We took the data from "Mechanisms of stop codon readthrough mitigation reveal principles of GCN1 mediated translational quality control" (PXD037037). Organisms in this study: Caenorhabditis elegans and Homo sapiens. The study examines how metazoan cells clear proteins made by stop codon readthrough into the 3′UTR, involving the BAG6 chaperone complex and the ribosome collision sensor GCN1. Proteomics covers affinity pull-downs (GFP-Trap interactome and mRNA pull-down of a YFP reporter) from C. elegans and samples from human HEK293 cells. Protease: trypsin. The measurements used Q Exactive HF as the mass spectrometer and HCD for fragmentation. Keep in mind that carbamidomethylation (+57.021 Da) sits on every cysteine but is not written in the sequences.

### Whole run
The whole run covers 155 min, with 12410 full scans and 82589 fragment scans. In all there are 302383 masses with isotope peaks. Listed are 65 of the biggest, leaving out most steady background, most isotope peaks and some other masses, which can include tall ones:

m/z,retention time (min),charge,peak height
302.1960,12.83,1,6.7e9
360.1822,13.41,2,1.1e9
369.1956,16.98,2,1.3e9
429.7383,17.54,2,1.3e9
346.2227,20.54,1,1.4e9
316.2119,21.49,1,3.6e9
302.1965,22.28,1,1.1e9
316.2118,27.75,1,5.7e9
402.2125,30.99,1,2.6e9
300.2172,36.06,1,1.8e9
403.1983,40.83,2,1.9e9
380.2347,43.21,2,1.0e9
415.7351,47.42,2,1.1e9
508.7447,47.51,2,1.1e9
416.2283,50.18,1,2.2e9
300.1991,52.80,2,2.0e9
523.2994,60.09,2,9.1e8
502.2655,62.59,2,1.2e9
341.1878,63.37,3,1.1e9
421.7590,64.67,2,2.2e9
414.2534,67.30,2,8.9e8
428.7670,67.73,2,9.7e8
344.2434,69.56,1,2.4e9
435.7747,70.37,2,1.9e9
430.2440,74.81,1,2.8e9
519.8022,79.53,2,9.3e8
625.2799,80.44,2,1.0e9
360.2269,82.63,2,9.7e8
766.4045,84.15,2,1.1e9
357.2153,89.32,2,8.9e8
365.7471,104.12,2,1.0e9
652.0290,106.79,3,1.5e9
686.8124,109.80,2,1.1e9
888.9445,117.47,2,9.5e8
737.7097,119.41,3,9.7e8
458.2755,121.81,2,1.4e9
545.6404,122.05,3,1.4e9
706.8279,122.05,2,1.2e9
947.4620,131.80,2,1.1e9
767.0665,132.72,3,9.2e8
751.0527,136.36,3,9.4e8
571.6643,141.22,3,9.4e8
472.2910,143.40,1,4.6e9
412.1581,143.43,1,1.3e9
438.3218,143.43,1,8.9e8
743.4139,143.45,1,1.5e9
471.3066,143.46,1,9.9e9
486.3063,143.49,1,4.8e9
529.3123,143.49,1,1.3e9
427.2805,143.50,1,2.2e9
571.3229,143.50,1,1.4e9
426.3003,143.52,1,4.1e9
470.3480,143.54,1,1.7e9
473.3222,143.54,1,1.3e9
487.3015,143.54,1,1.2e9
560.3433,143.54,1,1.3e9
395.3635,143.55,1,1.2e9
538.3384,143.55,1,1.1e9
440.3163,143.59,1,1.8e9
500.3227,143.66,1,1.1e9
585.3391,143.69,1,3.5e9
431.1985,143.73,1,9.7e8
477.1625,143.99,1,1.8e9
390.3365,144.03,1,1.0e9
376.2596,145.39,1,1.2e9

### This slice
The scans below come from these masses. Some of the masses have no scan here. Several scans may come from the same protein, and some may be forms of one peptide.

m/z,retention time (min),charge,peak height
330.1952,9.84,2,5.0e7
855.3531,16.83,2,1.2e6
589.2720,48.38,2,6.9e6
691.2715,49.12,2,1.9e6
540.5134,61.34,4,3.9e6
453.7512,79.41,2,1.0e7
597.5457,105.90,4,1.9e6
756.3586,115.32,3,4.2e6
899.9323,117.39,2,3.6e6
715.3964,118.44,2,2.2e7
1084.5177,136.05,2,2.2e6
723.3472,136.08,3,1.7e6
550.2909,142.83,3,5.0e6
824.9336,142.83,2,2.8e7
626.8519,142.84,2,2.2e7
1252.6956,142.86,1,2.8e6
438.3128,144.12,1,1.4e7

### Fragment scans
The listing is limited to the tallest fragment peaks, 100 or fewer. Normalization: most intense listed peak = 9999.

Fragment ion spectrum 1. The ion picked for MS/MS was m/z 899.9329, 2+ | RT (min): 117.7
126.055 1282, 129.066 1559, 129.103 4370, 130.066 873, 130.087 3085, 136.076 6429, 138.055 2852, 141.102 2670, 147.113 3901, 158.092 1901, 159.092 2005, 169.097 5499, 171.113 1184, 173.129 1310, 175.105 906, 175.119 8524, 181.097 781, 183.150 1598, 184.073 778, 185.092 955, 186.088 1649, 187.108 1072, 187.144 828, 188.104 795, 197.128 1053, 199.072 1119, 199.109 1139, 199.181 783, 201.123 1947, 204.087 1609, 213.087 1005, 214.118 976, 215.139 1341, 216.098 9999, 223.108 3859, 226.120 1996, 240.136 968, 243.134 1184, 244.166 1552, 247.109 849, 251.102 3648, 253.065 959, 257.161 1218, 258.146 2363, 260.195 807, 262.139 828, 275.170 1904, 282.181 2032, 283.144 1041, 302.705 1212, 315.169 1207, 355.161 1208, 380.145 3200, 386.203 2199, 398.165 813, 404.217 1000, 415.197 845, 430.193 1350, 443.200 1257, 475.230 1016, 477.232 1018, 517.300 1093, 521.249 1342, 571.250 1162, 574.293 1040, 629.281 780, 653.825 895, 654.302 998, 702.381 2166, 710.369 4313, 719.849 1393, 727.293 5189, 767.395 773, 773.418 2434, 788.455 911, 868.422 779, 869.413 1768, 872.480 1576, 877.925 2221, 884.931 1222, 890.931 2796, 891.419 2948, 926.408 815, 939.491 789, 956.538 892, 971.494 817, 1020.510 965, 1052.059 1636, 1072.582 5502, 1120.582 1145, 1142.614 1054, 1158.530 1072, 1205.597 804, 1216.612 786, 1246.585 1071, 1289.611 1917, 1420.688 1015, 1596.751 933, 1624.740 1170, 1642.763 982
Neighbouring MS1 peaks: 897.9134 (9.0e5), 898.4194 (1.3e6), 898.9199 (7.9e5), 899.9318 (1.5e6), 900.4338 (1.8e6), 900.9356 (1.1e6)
Peak annotations: y1+ +K = 147.113, y2+ +Q = 275.170, y3+ +E = 404.217, y4+ +I = 517.300, y6+ +GQ = 702.381, y7+ +A = 773.418, y8+ +V = 872.480, y10+ +WM[+15.9949] = 1205.597, b2+ +TN = 216.098, b3+ +V = 315.169, b4+ +D = 430.193, y1-H2O+ = 129.103, y1-NH3+ = 130.087, y2-H2O+ = 257.161, y2-NH3+ = 258.146, y3-H2O+ = 386.203, b2-NH3+ = 199.072, a2+ = 188.104, imm Y = 136.076, imm W = 159.092
ID: TNVDYWM[+15.9949]VAGQIEQK at M+1
Confidence: highly likely, 90%
Also possible: TNVDYW[+15.9949]MVAGQIEQK at M+1 (less likely, 10%)
The site of the modification is ambiguous.
Source protein: Neprilysin (nep-22, Q22763)

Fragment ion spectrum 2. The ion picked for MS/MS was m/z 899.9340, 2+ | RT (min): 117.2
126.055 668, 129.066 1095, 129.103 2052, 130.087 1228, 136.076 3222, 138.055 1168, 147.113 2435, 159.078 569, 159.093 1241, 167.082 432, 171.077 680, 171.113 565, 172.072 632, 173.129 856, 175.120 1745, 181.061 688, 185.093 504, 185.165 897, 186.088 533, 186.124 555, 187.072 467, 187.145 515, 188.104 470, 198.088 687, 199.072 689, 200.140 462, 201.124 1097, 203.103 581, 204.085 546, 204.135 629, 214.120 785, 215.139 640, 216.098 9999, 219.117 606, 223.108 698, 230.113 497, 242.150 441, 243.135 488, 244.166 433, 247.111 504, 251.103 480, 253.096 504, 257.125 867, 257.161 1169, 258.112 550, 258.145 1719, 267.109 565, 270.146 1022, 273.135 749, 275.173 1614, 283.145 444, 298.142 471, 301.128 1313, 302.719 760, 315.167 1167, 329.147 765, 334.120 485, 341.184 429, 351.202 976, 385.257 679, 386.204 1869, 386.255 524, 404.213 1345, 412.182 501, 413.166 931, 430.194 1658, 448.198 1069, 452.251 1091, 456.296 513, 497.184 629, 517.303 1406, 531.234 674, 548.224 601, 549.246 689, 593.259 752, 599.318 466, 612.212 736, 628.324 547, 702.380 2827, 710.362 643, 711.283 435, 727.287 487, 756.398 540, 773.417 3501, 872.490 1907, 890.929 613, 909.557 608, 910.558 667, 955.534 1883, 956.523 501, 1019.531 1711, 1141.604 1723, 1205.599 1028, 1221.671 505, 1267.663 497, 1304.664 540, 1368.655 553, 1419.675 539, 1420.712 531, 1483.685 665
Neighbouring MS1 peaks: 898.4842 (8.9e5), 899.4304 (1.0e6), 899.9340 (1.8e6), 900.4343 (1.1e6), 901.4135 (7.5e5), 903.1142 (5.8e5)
Peak annotations: y1+ +K = 147.113, y2+ +Q = 275.173, y3+ +E = 404.213, y4+ +I = 517.303, y6+ +GQ = 702.380, y7+ +A = 773.417, y8+ +V = 872.490, y9+ +M[+15.9949] = 1019.531, y10+ +W = 1205.599, y11+ +Y = 1368.655, y12+ +D = 1483.685, b2+ +TN = 216.098, b3+ +V = 315.167, b4+ +D = 430.194, b5+ +Y = 593.259, y1-H2O+ = 129.103, y1-NH3+ = 130.087, y2-H2O+ = 257.161, y2-NH3+ = 258.145, y3-H2O+ = 386.204, y5-NH3+ = 628.324, y7-NH3+ = 756.398, y10-CH4SO+ = 1141.604, y11-CH4SO+ = 1304.664, b2-H2O+ = 198.088, b2-NH3+ = 199.072, b3-NH3+ = 298.142, b4-H2O+ = 412.182, b4-NH3+ = 413.166, a2+ = 188.104, AG internal = 129.066, VA internal = 171.113, GQ internal = 186.088, NV-CO internal = 186.124, NV internal = 214.120, IE-CO internal = 215.139, M[+15.9949]V-CO internal = 219.117, QI internal = 242.150, IE internal = 243.135, M[+15.9949]V internal = 247.111, AGQ internal = 257.125, NVD internal = 329.147, WM[+15.9949] internal = 334.120, YWM[+15.9949] internal = 497.184, DYWM[+15.9949] internal = 612.212, imm Y = 136.076, imm W = 159.093
ID: TNVDYWM[+15.9949]VAGQIEQK at M+1
Confidence: almost certain, 98%
Source protein: Neprilysin (nep-22, Q22763)

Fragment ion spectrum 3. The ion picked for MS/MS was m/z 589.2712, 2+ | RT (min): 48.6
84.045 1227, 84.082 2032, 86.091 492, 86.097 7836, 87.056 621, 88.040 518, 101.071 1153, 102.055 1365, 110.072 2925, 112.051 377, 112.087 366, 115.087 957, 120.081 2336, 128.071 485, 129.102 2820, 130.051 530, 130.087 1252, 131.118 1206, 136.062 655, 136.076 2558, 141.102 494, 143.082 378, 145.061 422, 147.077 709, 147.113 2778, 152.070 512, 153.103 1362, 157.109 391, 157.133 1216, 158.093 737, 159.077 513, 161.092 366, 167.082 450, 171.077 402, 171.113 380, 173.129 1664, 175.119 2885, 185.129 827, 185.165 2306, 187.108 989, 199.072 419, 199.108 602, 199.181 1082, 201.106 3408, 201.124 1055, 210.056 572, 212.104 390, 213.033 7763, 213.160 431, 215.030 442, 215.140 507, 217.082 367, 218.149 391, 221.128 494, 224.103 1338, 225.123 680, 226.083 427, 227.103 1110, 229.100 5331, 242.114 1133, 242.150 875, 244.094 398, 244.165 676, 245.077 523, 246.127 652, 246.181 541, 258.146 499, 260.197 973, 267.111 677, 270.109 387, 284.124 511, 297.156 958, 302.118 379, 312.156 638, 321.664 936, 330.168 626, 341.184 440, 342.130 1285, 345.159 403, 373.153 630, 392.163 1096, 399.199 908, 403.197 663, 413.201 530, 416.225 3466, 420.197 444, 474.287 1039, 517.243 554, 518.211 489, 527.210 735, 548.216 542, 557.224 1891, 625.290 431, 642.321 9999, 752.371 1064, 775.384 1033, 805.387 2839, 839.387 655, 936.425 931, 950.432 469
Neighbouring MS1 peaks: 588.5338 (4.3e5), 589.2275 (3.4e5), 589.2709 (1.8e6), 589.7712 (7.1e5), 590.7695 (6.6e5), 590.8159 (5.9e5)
Peak annotations: y1+ +R = 175.119, y4+ +PSG = 416.225, y6+ +PE = 642.321, y6++ = 321.664, y7+ +Y = 805.387, y7++ = 403.197, y8+ +M = 936.425, y9++ +P = 517.243, b2+ +GS = 145.061, b3+ +P = 242.114, b4+ +M = 373.153, y1-H2O+ = 157.109, y1-NH3+ = 158.093, y4-NH3+ = 399.199, y6-NH3+ = 625.290, b3-H2O+ = 224.103, b5-H2O+ = 518.211, a4+ = 345.159, PMY internal = 392.163, imm E-H2O = 84.045, imm E = 102.055, imm R-NH3 = 112.087, imm Y = 136.076
ID: GSPMYPEPSGR
Confidence: almost certain, 99%
Source protein: Neprilysin (nep-22, Q22763)

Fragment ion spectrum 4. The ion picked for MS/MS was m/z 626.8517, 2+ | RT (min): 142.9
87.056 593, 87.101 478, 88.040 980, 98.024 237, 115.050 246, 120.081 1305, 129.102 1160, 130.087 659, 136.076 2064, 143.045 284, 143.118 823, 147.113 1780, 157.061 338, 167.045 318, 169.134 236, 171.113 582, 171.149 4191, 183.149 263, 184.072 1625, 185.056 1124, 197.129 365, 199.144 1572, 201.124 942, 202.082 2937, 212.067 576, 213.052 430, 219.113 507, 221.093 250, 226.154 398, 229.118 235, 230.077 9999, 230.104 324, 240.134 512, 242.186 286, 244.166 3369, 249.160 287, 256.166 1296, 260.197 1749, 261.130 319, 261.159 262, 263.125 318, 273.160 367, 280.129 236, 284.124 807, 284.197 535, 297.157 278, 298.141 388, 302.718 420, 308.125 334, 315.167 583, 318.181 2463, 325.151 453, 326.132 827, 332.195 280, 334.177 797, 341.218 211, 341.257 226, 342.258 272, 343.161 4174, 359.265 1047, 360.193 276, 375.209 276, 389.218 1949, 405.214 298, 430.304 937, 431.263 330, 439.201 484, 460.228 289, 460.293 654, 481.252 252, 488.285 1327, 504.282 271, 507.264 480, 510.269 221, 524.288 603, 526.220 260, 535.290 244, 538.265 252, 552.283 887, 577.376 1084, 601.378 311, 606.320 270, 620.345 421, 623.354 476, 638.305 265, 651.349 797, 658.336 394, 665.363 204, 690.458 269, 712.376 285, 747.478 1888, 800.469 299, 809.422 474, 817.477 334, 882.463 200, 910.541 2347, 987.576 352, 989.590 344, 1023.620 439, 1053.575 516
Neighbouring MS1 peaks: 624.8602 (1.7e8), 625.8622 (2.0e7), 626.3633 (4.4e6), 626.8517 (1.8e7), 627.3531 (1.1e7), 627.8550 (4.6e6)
Peak annotations: y1+ +K = 147.113, y2+ +L = 260.197, y3+ +V = 359.265, y4+ +A = 430.304, y5+ +F = 577.376, y6+ +I = 690.458, y7+ +G = 747.478, y8+ +Y = 910.541, y9+ +I = 1023.620, b2+ +ND = 230.077, b3+ +I = 343.161, y1-H2O+ = 129.102, y1-NH3+ = 130.087, y2-H2O+ = 242.186, y3-H2O+ = 341.257, b2-H2O+ = 212.067, b2-NH3+ = 213.052, b3-H2O+ = 325.151, b3-NH3+ = 326.132, a1+ = 87.056, a2+ = 202.082, a3+ = 315.167, GI-CO internal = 143.118, GI internal = 171.113, DI-CO internal = 201.124, FA internal = 219.113, YG internal = 221.093, DI internal = 229.118, IF internal = 261.159, AVL internal = 284.197, GIF internal = 318.181, IFA internal = 332.195, IYG internal = 334.177, GIFA internal = 389.218, IFAV internal = 431.263, imm D = 88.040, imm F = 120.081, imm Y = 136.076
ID: NDIYGIFAVLK
Confidence: almost certain, 99%
Source protein: Neprilysin (nep-22, Q22763)

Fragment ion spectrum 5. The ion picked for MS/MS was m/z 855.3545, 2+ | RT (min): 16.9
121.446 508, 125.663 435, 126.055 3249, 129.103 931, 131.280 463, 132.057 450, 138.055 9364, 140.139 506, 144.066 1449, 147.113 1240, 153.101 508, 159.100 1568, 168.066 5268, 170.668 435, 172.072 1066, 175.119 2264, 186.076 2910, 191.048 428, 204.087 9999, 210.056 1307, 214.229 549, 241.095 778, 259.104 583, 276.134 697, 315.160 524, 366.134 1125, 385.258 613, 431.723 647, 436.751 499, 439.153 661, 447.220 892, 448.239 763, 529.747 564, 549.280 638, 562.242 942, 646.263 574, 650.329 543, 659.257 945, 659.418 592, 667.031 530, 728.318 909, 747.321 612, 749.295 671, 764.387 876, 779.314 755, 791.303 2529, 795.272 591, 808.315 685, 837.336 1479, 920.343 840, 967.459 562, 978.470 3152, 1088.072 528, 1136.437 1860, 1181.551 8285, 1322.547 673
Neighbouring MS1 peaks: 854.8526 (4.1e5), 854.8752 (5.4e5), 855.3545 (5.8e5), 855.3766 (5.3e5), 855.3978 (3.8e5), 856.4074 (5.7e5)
Peak annotations: y1+ +K = 147.113, y4+ +NAD = 447.220, y5+ +D = 562.242, y10+ = 1136.437, y12+ +SV = 1322.547, b2+ +NG = 172.072, b3+ +S = 259.104, y1-H2O+ = 129.103, y6-H2O+ = 659.257, b3-H2O+ = 241.095
ID: NGSQSVSENEDDNADK at M+1
Confidence: highly likely, 90%
Source protein: Uncharacterized protein (CELE_R07E5.7, Q21821)

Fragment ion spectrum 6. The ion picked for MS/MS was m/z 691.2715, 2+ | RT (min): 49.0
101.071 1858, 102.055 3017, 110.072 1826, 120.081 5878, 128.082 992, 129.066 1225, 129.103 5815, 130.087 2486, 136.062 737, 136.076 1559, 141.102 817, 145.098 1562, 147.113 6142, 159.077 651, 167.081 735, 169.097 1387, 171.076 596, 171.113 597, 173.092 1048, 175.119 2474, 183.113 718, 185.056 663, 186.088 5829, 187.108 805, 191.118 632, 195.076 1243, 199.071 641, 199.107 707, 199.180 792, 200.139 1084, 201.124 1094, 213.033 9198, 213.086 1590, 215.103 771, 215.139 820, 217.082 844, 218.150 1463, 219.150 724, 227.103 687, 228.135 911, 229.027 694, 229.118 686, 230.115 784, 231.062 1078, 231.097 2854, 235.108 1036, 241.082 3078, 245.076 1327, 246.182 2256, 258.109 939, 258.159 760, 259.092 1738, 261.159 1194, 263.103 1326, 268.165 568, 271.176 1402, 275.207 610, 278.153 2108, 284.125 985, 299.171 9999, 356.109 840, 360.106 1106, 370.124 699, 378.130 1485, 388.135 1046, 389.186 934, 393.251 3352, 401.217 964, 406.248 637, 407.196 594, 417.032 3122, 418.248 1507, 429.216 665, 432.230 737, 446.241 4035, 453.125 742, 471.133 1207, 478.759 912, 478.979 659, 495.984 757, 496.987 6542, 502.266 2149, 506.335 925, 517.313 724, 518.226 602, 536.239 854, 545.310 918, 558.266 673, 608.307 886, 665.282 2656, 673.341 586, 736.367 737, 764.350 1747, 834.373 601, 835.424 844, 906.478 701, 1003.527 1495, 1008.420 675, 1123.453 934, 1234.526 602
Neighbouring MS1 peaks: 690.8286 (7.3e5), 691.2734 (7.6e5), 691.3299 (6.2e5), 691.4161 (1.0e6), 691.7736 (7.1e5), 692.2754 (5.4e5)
Peak annotations: y1+ +K = 147.113, y2+ +M = 278.153, y3+ +E = 407.196, y4+ +E = 536.239, y5+ +E = 665.282, y6+ +V = 764.350, y8+ +DE = 1008.420, y9+ +D = 1123.453, b2+ +EE = 259.092, y1-H2O+ = 129.103, y1-NH3+ = 130.087, y3-H2O+ = 389.186, y4-H2O+ = 518.226, b2-H2O+ = 241.082, b3-H2O+ = 356.109, b4-H2O+ = 471.133, a1+ = 102.055, a2+ = 231.097, EDD internal = 360.106, EEE-H2O internal = 370.124, EEE internal = 388.135
ID: EEDDEVEEEMK
Confidence: almost certain, 99%
Source protein: Uncharacterized protein (CELE_R07E5.7, Q21821)

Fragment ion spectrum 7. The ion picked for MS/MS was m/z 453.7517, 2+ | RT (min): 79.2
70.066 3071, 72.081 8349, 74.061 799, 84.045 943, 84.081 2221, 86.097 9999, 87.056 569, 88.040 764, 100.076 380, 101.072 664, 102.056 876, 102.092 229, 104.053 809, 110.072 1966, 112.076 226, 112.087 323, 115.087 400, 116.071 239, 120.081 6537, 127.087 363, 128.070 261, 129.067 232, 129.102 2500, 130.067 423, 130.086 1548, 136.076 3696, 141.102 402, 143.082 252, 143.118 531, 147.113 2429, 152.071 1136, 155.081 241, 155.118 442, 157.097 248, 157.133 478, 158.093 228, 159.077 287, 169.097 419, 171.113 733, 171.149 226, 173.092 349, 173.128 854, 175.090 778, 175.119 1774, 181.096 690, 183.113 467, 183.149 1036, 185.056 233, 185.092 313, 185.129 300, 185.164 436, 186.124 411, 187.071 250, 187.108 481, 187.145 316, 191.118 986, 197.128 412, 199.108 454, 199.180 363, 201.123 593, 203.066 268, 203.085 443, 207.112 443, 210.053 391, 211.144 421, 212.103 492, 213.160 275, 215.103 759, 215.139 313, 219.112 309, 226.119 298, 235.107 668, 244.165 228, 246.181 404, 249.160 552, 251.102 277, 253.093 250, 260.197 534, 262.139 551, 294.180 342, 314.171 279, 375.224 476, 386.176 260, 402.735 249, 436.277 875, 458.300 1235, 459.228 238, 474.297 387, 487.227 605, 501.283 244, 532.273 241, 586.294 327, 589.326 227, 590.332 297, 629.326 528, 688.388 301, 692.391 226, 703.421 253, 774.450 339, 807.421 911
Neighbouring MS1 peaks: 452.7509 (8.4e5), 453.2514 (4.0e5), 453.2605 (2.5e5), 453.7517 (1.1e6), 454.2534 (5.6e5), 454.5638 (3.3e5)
Peak annotations: y1+ +K = 147.113, y2+ +D = 262.139, y3+ +L = 375.224, y4+ +V = 474.297, y6+ +DV = 688.388, b2+ +FA = 219.112, b5+ +DVV = 532.273, y1-H2O+ = 129.102, y1-NH3+ = 130.086, a2+ = 191.118, DVV internal = 314.171, imm V = 72.081, imm K-NH3 = 84.081, imm L/I = 86.097, imm D = 88.040, imm F = 120.081
ID: FADVVLDK
Confidence: more likely than not, 70%
Also possible: another sequence or form (less likely, 30%)
Source protein: Exosome complex component 10 homolog (crn-3, G5EBX6), if the peptide is right

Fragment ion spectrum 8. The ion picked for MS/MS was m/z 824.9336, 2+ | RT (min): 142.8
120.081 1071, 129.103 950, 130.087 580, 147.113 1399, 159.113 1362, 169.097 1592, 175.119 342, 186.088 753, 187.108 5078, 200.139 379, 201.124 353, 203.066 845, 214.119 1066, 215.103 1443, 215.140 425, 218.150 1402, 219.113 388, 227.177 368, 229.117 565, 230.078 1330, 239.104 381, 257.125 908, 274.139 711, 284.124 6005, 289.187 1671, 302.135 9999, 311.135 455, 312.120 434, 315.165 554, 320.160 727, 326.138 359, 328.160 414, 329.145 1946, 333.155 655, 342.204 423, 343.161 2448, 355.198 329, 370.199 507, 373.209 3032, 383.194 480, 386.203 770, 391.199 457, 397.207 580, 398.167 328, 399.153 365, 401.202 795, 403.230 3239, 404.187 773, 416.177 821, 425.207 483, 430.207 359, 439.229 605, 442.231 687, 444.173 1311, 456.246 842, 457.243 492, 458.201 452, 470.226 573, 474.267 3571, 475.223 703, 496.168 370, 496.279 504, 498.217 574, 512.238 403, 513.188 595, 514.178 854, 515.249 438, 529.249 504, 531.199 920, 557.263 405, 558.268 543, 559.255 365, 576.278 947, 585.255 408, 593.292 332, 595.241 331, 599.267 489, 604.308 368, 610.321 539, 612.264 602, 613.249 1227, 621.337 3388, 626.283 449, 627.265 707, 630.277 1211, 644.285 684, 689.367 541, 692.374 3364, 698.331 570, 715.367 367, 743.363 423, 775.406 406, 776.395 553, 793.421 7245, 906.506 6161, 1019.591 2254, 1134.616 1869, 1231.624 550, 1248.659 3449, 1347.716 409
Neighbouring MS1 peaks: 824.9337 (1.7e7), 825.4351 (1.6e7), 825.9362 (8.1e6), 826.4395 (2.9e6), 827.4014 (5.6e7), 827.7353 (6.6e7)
Peak annotations: y1+ +K = 147.113, y2+ +A = 218.150, y3+ +A = 289.187, y4+ +N = 403.230, y5+ +A = 474.267, y6+ +F = 621.337, y7+ +A = 692.374, y8+ +T = 793.421, y9+ +L = 906.506, y10+ +L = 1019.591, y11+ +D = 1134.616, y12+ +N = 1248.659, y13+ +V = 1347.716, b2+ +VS = 187.108, b3+ +D = 302.135, b4+ +V = 401.202, b5+ +N = 515.249, b6+ +D = 630.277, b7+ +L = 743.363, y1-H2O+ = 129.103, y1-NH3+ = 130.087, y2-H2O+ = 200.139, y2-NH3+ = 201.124, y4-NH3+ = 386.203, y5-NH3+ = 457.243, y6-NH3+ = 604.308, y8-NH3+ = 776.395, y12-NH3+ = 1231.624, b2-H2O+ = 169.097, b3-H2O+ = 284.124, b4-H2O+ = 383.194, b5-NH3+ = 498.217, b6-H2O+ = 612.264, b6-NH3+ = 613.249, a2+ = 159.113, a3+ = 274.139, a4+ = 373.209, a7+ = 715.367, AN internal = 186.088, SD internal = 203.066, VN internal = 214.119, DV internal = 215.103, LT internal = 215.140, AF internal = 219.113, LL internal = 227.177, DL internal = 229.117, ND internal = 230.078, ANA internal = 257.125, TAF internal = 320.160, ANAA internal = 328.160, DVN internal = 329.145, FAN internal = 333.155, DLL internal = 342.204, NDL internal = 343.161, TAFA internal = 391.199, SDVN internal = 416.177, VNDL internal = 442.231, DVND internal = 444.173, NDLL internal = 456.246, imm F = 120.081
ID: VSDVNDLLTAFANAAK
Confidence: almost certain, 99%
Source protein: Neprilysin (nep-22, Q22763)

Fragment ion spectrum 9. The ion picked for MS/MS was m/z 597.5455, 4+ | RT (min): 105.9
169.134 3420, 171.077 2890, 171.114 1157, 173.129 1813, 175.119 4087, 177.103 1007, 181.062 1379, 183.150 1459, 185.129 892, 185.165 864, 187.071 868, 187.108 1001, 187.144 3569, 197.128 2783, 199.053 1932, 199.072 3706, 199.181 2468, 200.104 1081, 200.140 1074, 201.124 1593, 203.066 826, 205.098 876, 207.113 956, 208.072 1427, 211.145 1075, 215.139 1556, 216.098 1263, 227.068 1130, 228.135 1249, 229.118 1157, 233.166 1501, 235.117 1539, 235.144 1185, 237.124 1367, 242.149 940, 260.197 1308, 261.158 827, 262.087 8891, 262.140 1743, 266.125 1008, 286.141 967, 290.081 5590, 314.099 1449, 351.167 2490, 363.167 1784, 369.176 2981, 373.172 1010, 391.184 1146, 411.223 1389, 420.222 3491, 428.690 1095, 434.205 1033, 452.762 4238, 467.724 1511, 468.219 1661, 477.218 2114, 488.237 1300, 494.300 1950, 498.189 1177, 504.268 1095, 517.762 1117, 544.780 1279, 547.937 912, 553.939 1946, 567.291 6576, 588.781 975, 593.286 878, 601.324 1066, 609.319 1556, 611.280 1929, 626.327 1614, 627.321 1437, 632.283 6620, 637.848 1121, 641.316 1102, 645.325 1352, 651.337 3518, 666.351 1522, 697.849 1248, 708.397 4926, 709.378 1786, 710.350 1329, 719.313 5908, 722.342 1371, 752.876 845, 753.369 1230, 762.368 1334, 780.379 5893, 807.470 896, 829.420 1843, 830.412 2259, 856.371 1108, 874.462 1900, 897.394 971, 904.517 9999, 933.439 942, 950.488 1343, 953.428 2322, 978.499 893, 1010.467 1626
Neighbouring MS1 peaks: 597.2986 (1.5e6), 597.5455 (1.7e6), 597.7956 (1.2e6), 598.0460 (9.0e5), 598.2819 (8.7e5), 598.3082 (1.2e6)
Peak annotations: y1+ +R = 175.119, y5+ = 632.283, y6+ +S = 719.313, y7+ +H = 856.371, y7++ = 428.690, y8+ +P = 953.428, y8++ = 477.218, y12++ = 697.849, y14++ +HQ = 830.412, y14+++ = 553.939, b2+ +QS = 216.098, y8-H2O++ = 468.219, y13-H2O++ = 752.876, y13-NH3++ = 753.369, b2-NH3+ = 199.072, b3-NH3+ = 314.099, b5-H2O+ = 498.189, b6-H2O+ = 611.280, b7-H2O+ = 710.350, b9-H2O++ = 488.237, b10-H2O++ = 544.780, b11-H2O++ = 601.324, parent-NH3++++ = 593.286
ID: QSDANLVHQLLTNPHSPAQ[+0.9840]CR
Confidence: highly likely, 85%
Also possible: another sequence or form (less likely, 15%)
Source protein: Neprilysin (nep-22, Q22763)

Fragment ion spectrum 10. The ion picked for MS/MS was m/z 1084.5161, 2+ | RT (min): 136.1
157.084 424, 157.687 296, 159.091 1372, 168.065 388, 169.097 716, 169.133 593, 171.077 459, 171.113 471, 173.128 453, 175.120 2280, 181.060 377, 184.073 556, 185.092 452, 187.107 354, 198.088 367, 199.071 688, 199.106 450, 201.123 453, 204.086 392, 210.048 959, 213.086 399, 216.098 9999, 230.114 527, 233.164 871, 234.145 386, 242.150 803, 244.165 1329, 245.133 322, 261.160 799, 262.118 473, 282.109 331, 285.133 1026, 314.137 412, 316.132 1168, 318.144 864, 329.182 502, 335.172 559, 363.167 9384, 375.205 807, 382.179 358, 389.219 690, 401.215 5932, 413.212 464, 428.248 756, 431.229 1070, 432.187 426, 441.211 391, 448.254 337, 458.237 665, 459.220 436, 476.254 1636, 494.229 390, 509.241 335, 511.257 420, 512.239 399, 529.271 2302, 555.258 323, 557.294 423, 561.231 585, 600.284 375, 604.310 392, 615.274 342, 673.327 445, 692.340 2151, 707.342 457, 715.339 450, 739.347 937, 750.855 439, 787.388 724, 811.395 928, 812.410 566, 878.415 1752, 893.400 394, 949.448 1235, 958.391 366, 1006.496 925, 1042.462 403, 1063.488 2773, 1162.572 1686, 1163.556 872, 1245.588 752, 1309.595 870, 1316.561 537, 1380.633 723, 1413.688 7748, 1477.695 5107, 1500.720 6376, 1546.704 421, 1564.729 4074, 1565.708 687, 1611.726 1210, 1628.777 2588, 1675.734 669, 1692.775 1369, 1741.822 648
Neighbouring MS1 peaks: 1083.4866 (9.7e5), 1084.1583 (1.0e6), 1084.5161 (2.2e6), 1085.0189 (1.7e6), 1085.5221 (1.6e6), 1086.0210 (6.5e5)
Peak annotations: y1+ +R = 175.120, y3+ +PE = 401.215, y4+ +Q = 529.271, y5+ +Y = 692.340, y6+ +W = 878.415, y7+ +A = 949.448, y8+ +N = 1063.488, y9+ +V = 1162.572, y10+ +M[+15.9949] = 1309.595, y11+ +A = 1380.633, y12+ +P = 1477.695, y12++ = 739.347, y13+ +S = 1564.729, y14+ +Q = 1692.775, b2+ +TN = 216.098, b3+ +F = 363.167, b4+ +L = 476.254, b5+ +Q = 604.310, y4-H2O+ = 511.257, y4-NH3+ = 512.239, y12-CH4SO+ = 1413.688, y13-CH4SO+ = 1500.720, y13-H2O+ = 1546.704, y14-CH4SO+ = 1628.777, y14-NH3+ = 1675.734, b2-H2O+ = 198.088, b2-NH3+ = 199.071, b4-H2O+ = 458.237, b4-NH3+ = 459.220, b6-H2O+ = 673.327, a3+ = 335.172, a4+ = 448.254, PA internal = 169.097, SP internal = 185.092, FL-CO internal = 233.164, LQ internal = 242.150, FL internal = 261.160, NF internal = 262.118, PAM[+15.9949] internal = 316.132, LQS internal = 329.182, NFL internal = 375.205, FLQ internal = 389.219, PAM[+15.9949]VNA internal = 600.284, imm W = 159.091
ID: TNFLQSPAM[+15.9949]VNAWYQPER
Confidence: almost certain, 99%
Source protein: Neprilysin (nep-22, Q22763)

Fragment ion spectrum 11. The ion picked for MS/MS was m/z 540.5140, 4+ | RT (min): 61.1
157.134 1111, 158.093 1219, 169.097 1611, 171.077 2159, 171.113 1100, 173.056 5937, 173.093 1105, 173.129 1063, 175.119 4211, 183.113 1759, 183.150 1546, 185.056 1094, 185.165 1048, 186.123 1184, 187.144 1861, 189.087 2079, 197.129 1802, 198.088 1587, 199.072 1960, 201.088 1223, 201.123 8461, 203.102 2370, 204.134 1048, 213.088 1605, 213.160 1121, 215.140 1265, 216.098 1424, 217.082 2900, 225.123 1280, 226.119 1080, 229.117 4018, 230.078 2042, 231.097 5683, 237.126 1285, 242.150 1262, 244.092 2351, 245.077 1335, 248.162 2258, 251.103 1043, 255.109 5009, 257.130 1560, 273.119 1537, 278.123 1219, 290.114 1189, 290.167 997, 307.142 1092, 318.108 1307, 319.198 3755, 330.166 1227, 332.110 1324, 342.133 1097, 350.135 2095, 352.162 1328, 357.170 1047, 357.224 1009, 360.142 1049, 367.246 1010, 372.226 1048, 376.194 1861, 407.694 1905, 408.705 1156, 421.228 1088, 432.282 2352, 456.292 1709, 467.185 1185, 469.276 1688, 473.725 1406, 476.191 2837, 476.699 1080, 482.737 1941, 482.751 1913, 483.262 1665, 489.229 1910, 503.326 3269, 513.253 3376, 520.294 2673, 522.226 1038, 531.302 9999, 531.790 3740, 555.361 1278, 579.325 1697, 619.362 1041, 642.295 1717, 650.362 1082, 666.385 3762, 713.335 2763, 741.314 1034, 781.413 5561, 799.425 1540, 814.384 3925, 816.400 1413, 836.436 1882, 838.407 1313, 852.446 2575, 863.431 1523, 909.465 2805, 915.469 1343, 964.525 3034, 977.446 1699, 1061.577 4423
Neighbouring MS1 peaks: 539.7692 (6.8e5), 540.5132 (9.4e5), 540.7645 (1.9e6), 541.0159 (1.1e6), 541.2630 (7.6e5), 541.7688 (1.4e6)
Peak annotations: y1+ +R = 175.119, y3+ +SN = 376.194, y4+ +H = 513.253, y4++ = 257.130, y5+ +E = 642.295, y6+ +A = 713.335, y6++ = 357.170, y7+ +T = 814.384, y7++ = 407.694, y8+ +Y = 977.446, y8++ = 489.229, b2+ +AP = 169.097, b6+ = 650.362, y1-NH3+ = 158.093
ID: APIRPDQEQFYTAEHSNR
Confidence: highly likely, 90%
Source protein: Uncharacterized protein (CELE_R07E5.7, Q21821)
Another precursor seems to contribute: TDDEVVVM[+15.9949]R, charge 2, m/z 540.26; its peaks: b2+ = 217.082, b3+ = 332.110, y4+ = 520.294, y5+ = 619.362, y7+ = 863.431

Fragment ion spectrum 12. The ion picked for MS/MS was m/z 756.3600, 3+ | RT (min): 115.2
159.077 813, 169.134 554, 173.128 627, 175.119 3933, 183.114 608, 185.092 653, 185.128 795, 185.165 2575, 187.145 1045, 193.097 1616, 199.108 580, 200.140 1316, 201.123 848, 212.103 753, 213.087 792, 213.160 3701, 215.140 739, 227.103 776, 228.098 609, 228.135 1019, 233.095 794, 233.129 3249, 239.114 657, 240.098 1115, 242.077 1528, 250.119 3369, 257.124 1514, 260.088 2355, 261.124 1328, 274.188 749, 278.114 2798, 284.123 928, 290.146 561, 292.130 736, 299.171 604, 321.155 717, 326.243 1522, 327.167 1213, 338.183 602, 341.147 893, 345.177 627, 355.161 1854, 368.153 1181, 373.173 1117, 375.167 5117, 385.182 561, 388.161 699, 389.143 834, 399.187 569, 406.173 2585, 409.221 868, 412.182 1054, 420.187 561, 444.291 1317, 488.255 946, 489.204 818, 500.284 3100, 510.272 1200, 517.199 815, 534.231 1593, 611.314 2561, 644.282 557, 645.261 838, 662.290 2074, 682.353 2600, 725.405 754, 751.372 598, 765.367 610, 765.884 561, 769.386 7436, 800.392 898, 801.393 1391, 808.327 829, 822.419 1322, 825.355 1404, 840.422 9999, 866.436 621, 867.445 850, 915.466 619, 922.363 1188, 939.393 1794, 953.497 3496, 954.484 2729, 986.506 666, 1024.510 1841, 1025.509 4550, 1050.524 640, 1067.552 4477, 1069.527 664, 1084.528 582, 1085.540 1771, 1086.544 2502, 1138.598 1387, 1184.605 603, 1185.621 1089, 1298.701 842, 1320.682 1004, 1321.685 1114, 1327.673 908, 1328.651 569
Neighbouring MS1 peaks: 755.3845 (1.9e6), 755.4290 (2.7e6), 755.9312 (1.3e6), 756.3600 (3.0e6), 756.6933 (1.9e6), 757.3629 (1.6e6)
Peak annotations: y1+ +R = 175.119, y2+ +Y = 338.183, y3+ +A = 409.221, y4+ +T = 510.272, y5+ +T = 611.314, y6+ +A = 682.353, y7+ +S = 769.386, y8+ +A = 840.422, y10+ +NI = 1067.552, y12+ +PY = 1327.673, b2+ +NY = 278.114, b3+ +Q = 406.173, b4+ +Q = 534.231, b5+ +Q = 662.290, b6+ +Y = 825.355, b7+ +N = 939.393, y2-NH3+ = 321.155, y7-H2O+ = 751.372, y8-H2O+ = 822.419, y10-NH3+ = 1050.524, b3-H2O+ = 388.161, b3-NH3+ = 389.143, b5-H2O+ = 644.282, b5-NH3+ = 645.261, b6-NH3+ = 808.327, b7-NH3+ = 922.363, a2+ = 250.119, AS internal = 159.077, IA internal = 185.128, NI-CO internal = 200.140, NP internal = 212.103, NI internal = 228.135, PY-CO internal = 233.129, QQ internal = 257.124, PY internal = 261.124, YQ internal = 292.130, NIA internal = 299.171, ATTA internal = 345.177, YNP internal = 375.167, QQQ internal = 385.182, YQQ internal = 420.187, PYNI internal = 488.255
ID: NYQQQYNPYNIASATTAYR at M+1
Confidence: almost certain, 99%
Source protein: Neprilysin (nep-22, Q22763)

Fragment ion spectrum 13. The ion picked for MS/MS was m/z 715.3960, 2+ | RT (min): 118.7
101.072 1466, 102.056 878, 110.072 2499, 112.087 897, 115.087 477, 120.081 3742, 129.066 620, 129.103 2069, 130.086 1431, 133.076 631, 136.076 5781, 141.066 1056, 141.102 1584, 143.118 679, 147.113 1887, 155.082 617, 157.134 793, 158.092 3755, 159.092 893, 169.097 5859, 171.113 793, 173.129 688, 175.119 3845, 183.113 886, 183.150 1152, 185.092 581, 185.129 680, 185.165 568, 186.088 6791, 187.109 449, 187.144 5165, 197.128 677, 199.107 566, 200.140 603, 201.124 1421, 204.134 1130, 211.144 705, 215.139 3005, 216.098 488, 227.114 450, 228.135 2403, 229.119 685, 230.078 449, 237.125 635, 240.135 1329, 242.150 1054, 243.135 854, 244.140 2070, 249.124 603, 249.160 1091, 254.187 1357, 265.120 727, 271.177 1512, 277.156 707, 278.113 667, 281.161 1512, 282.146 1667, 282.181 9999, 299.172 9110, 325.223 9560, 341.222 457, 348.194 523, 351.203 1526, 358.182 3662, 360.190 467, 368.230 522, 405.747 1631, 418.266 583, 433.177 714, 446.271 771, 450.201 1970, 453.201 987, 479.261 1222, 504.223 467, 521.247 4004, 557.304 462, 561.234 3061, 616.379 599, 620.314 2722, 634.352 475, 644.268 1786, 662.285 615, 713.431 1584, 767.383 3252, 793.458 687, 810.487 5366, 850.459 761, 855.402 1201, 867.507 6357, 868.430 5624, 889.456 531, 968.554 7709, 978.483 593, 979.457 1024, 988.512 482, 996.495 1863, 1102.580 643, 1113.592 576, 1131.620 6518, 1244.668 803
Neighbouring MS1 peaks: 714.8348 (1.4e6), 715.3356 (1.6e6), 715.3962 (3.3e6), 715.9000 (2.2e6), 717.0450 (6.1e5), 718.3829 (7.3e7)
Peak annotations: y1+ +R = 175.119, y4+ +SLA = 446.271, y6+ +GL = 616.379, y7+ +P = 713.431, y8+ +P = 810.487, y8++ = 405.747, y9+ +G = 867.507, y10+ +T = 968.554, y11+ +Y = 1131.620, b2+ +NA = 186.088, b3+ +L = 299.172, y8-NH3+ = 793.458, y11-H2O++ = 557.304, b3-H2O+ = 281.161, b3-NH3+ = 282.146, a2+ = 158.092, a3+ = 271.177, ALY internal = 348.194, imm R-NH3 = 112.087, imm Y = 136.076
ID: NALYTGPPGLSLAR
Confidence: almost certain, 99%
Source protein: Neprilysin (nep-22, Q22763)

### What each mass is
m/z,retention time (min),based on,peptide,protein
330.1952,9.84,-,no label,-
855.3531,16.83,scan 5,NGSQSVSENEDDNADK at M+1,Uncharacterized protein (Q21821)
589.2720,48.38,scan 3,GSPMYPEPSGR,nep-22
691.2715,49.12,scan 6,EEDDEVEEEMK,Uncharacterized protein (Q21821)
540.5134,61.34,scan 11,APIRPDQEQFYTAEHSNR,Uncharacterized protein (Q21821)
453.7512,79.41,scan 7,FADVVLDK (uncertain),"crn-3, if the peptide is right"
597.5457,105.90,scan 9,QSDANLVHQLLTNPHSPAQ[+0.9840]CR,nep-22
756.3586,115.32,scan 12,NYQQQYNPYNIASATTAYR at M+1,nep-22
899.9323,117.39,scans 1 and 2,TNVDYWM[+15.9949]VAGQIEQK at M+1,nep-22
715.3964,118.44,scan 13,NALYTGPPGLSLAR,nep-22
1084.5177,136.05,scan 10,TNFLQSPAM[+15.9949]VNAWYQPER,nep-22
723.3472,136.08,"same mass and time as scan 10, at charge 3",TNFLQSPAM[+15.9949]VNAWYQPER,nep-22
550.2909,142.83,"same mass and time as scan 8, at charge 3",VSDVNDLLTAFANAAK,nep-22
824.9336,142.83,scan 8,VSDVNDLLTAFANAAK,nep-22
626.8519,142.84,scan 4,NDIYGIFAVLK,nep-22
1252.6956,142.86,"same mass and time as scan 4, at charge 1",NDIYGIFAVLK,nep-22
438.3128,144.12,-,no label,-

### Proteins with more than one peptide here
- Scans 1, 2, 3, 4, 8, 9, 10, 12 and 13: 8 peptides of Neprilysin (nep-22, Q22763). These scans cover residues 187-201, 222-235, 251-266, 300-318, 534-544, 563-580, 741-761 and 781-791 of its 798 residues.
- Scans 5, 6 and 11: 3 peptides of Uncharacterized protein (CELE_R07E5.7, Q21821). These scans cover residues 35-50, 54-64 and 94-111 of its 191 residues.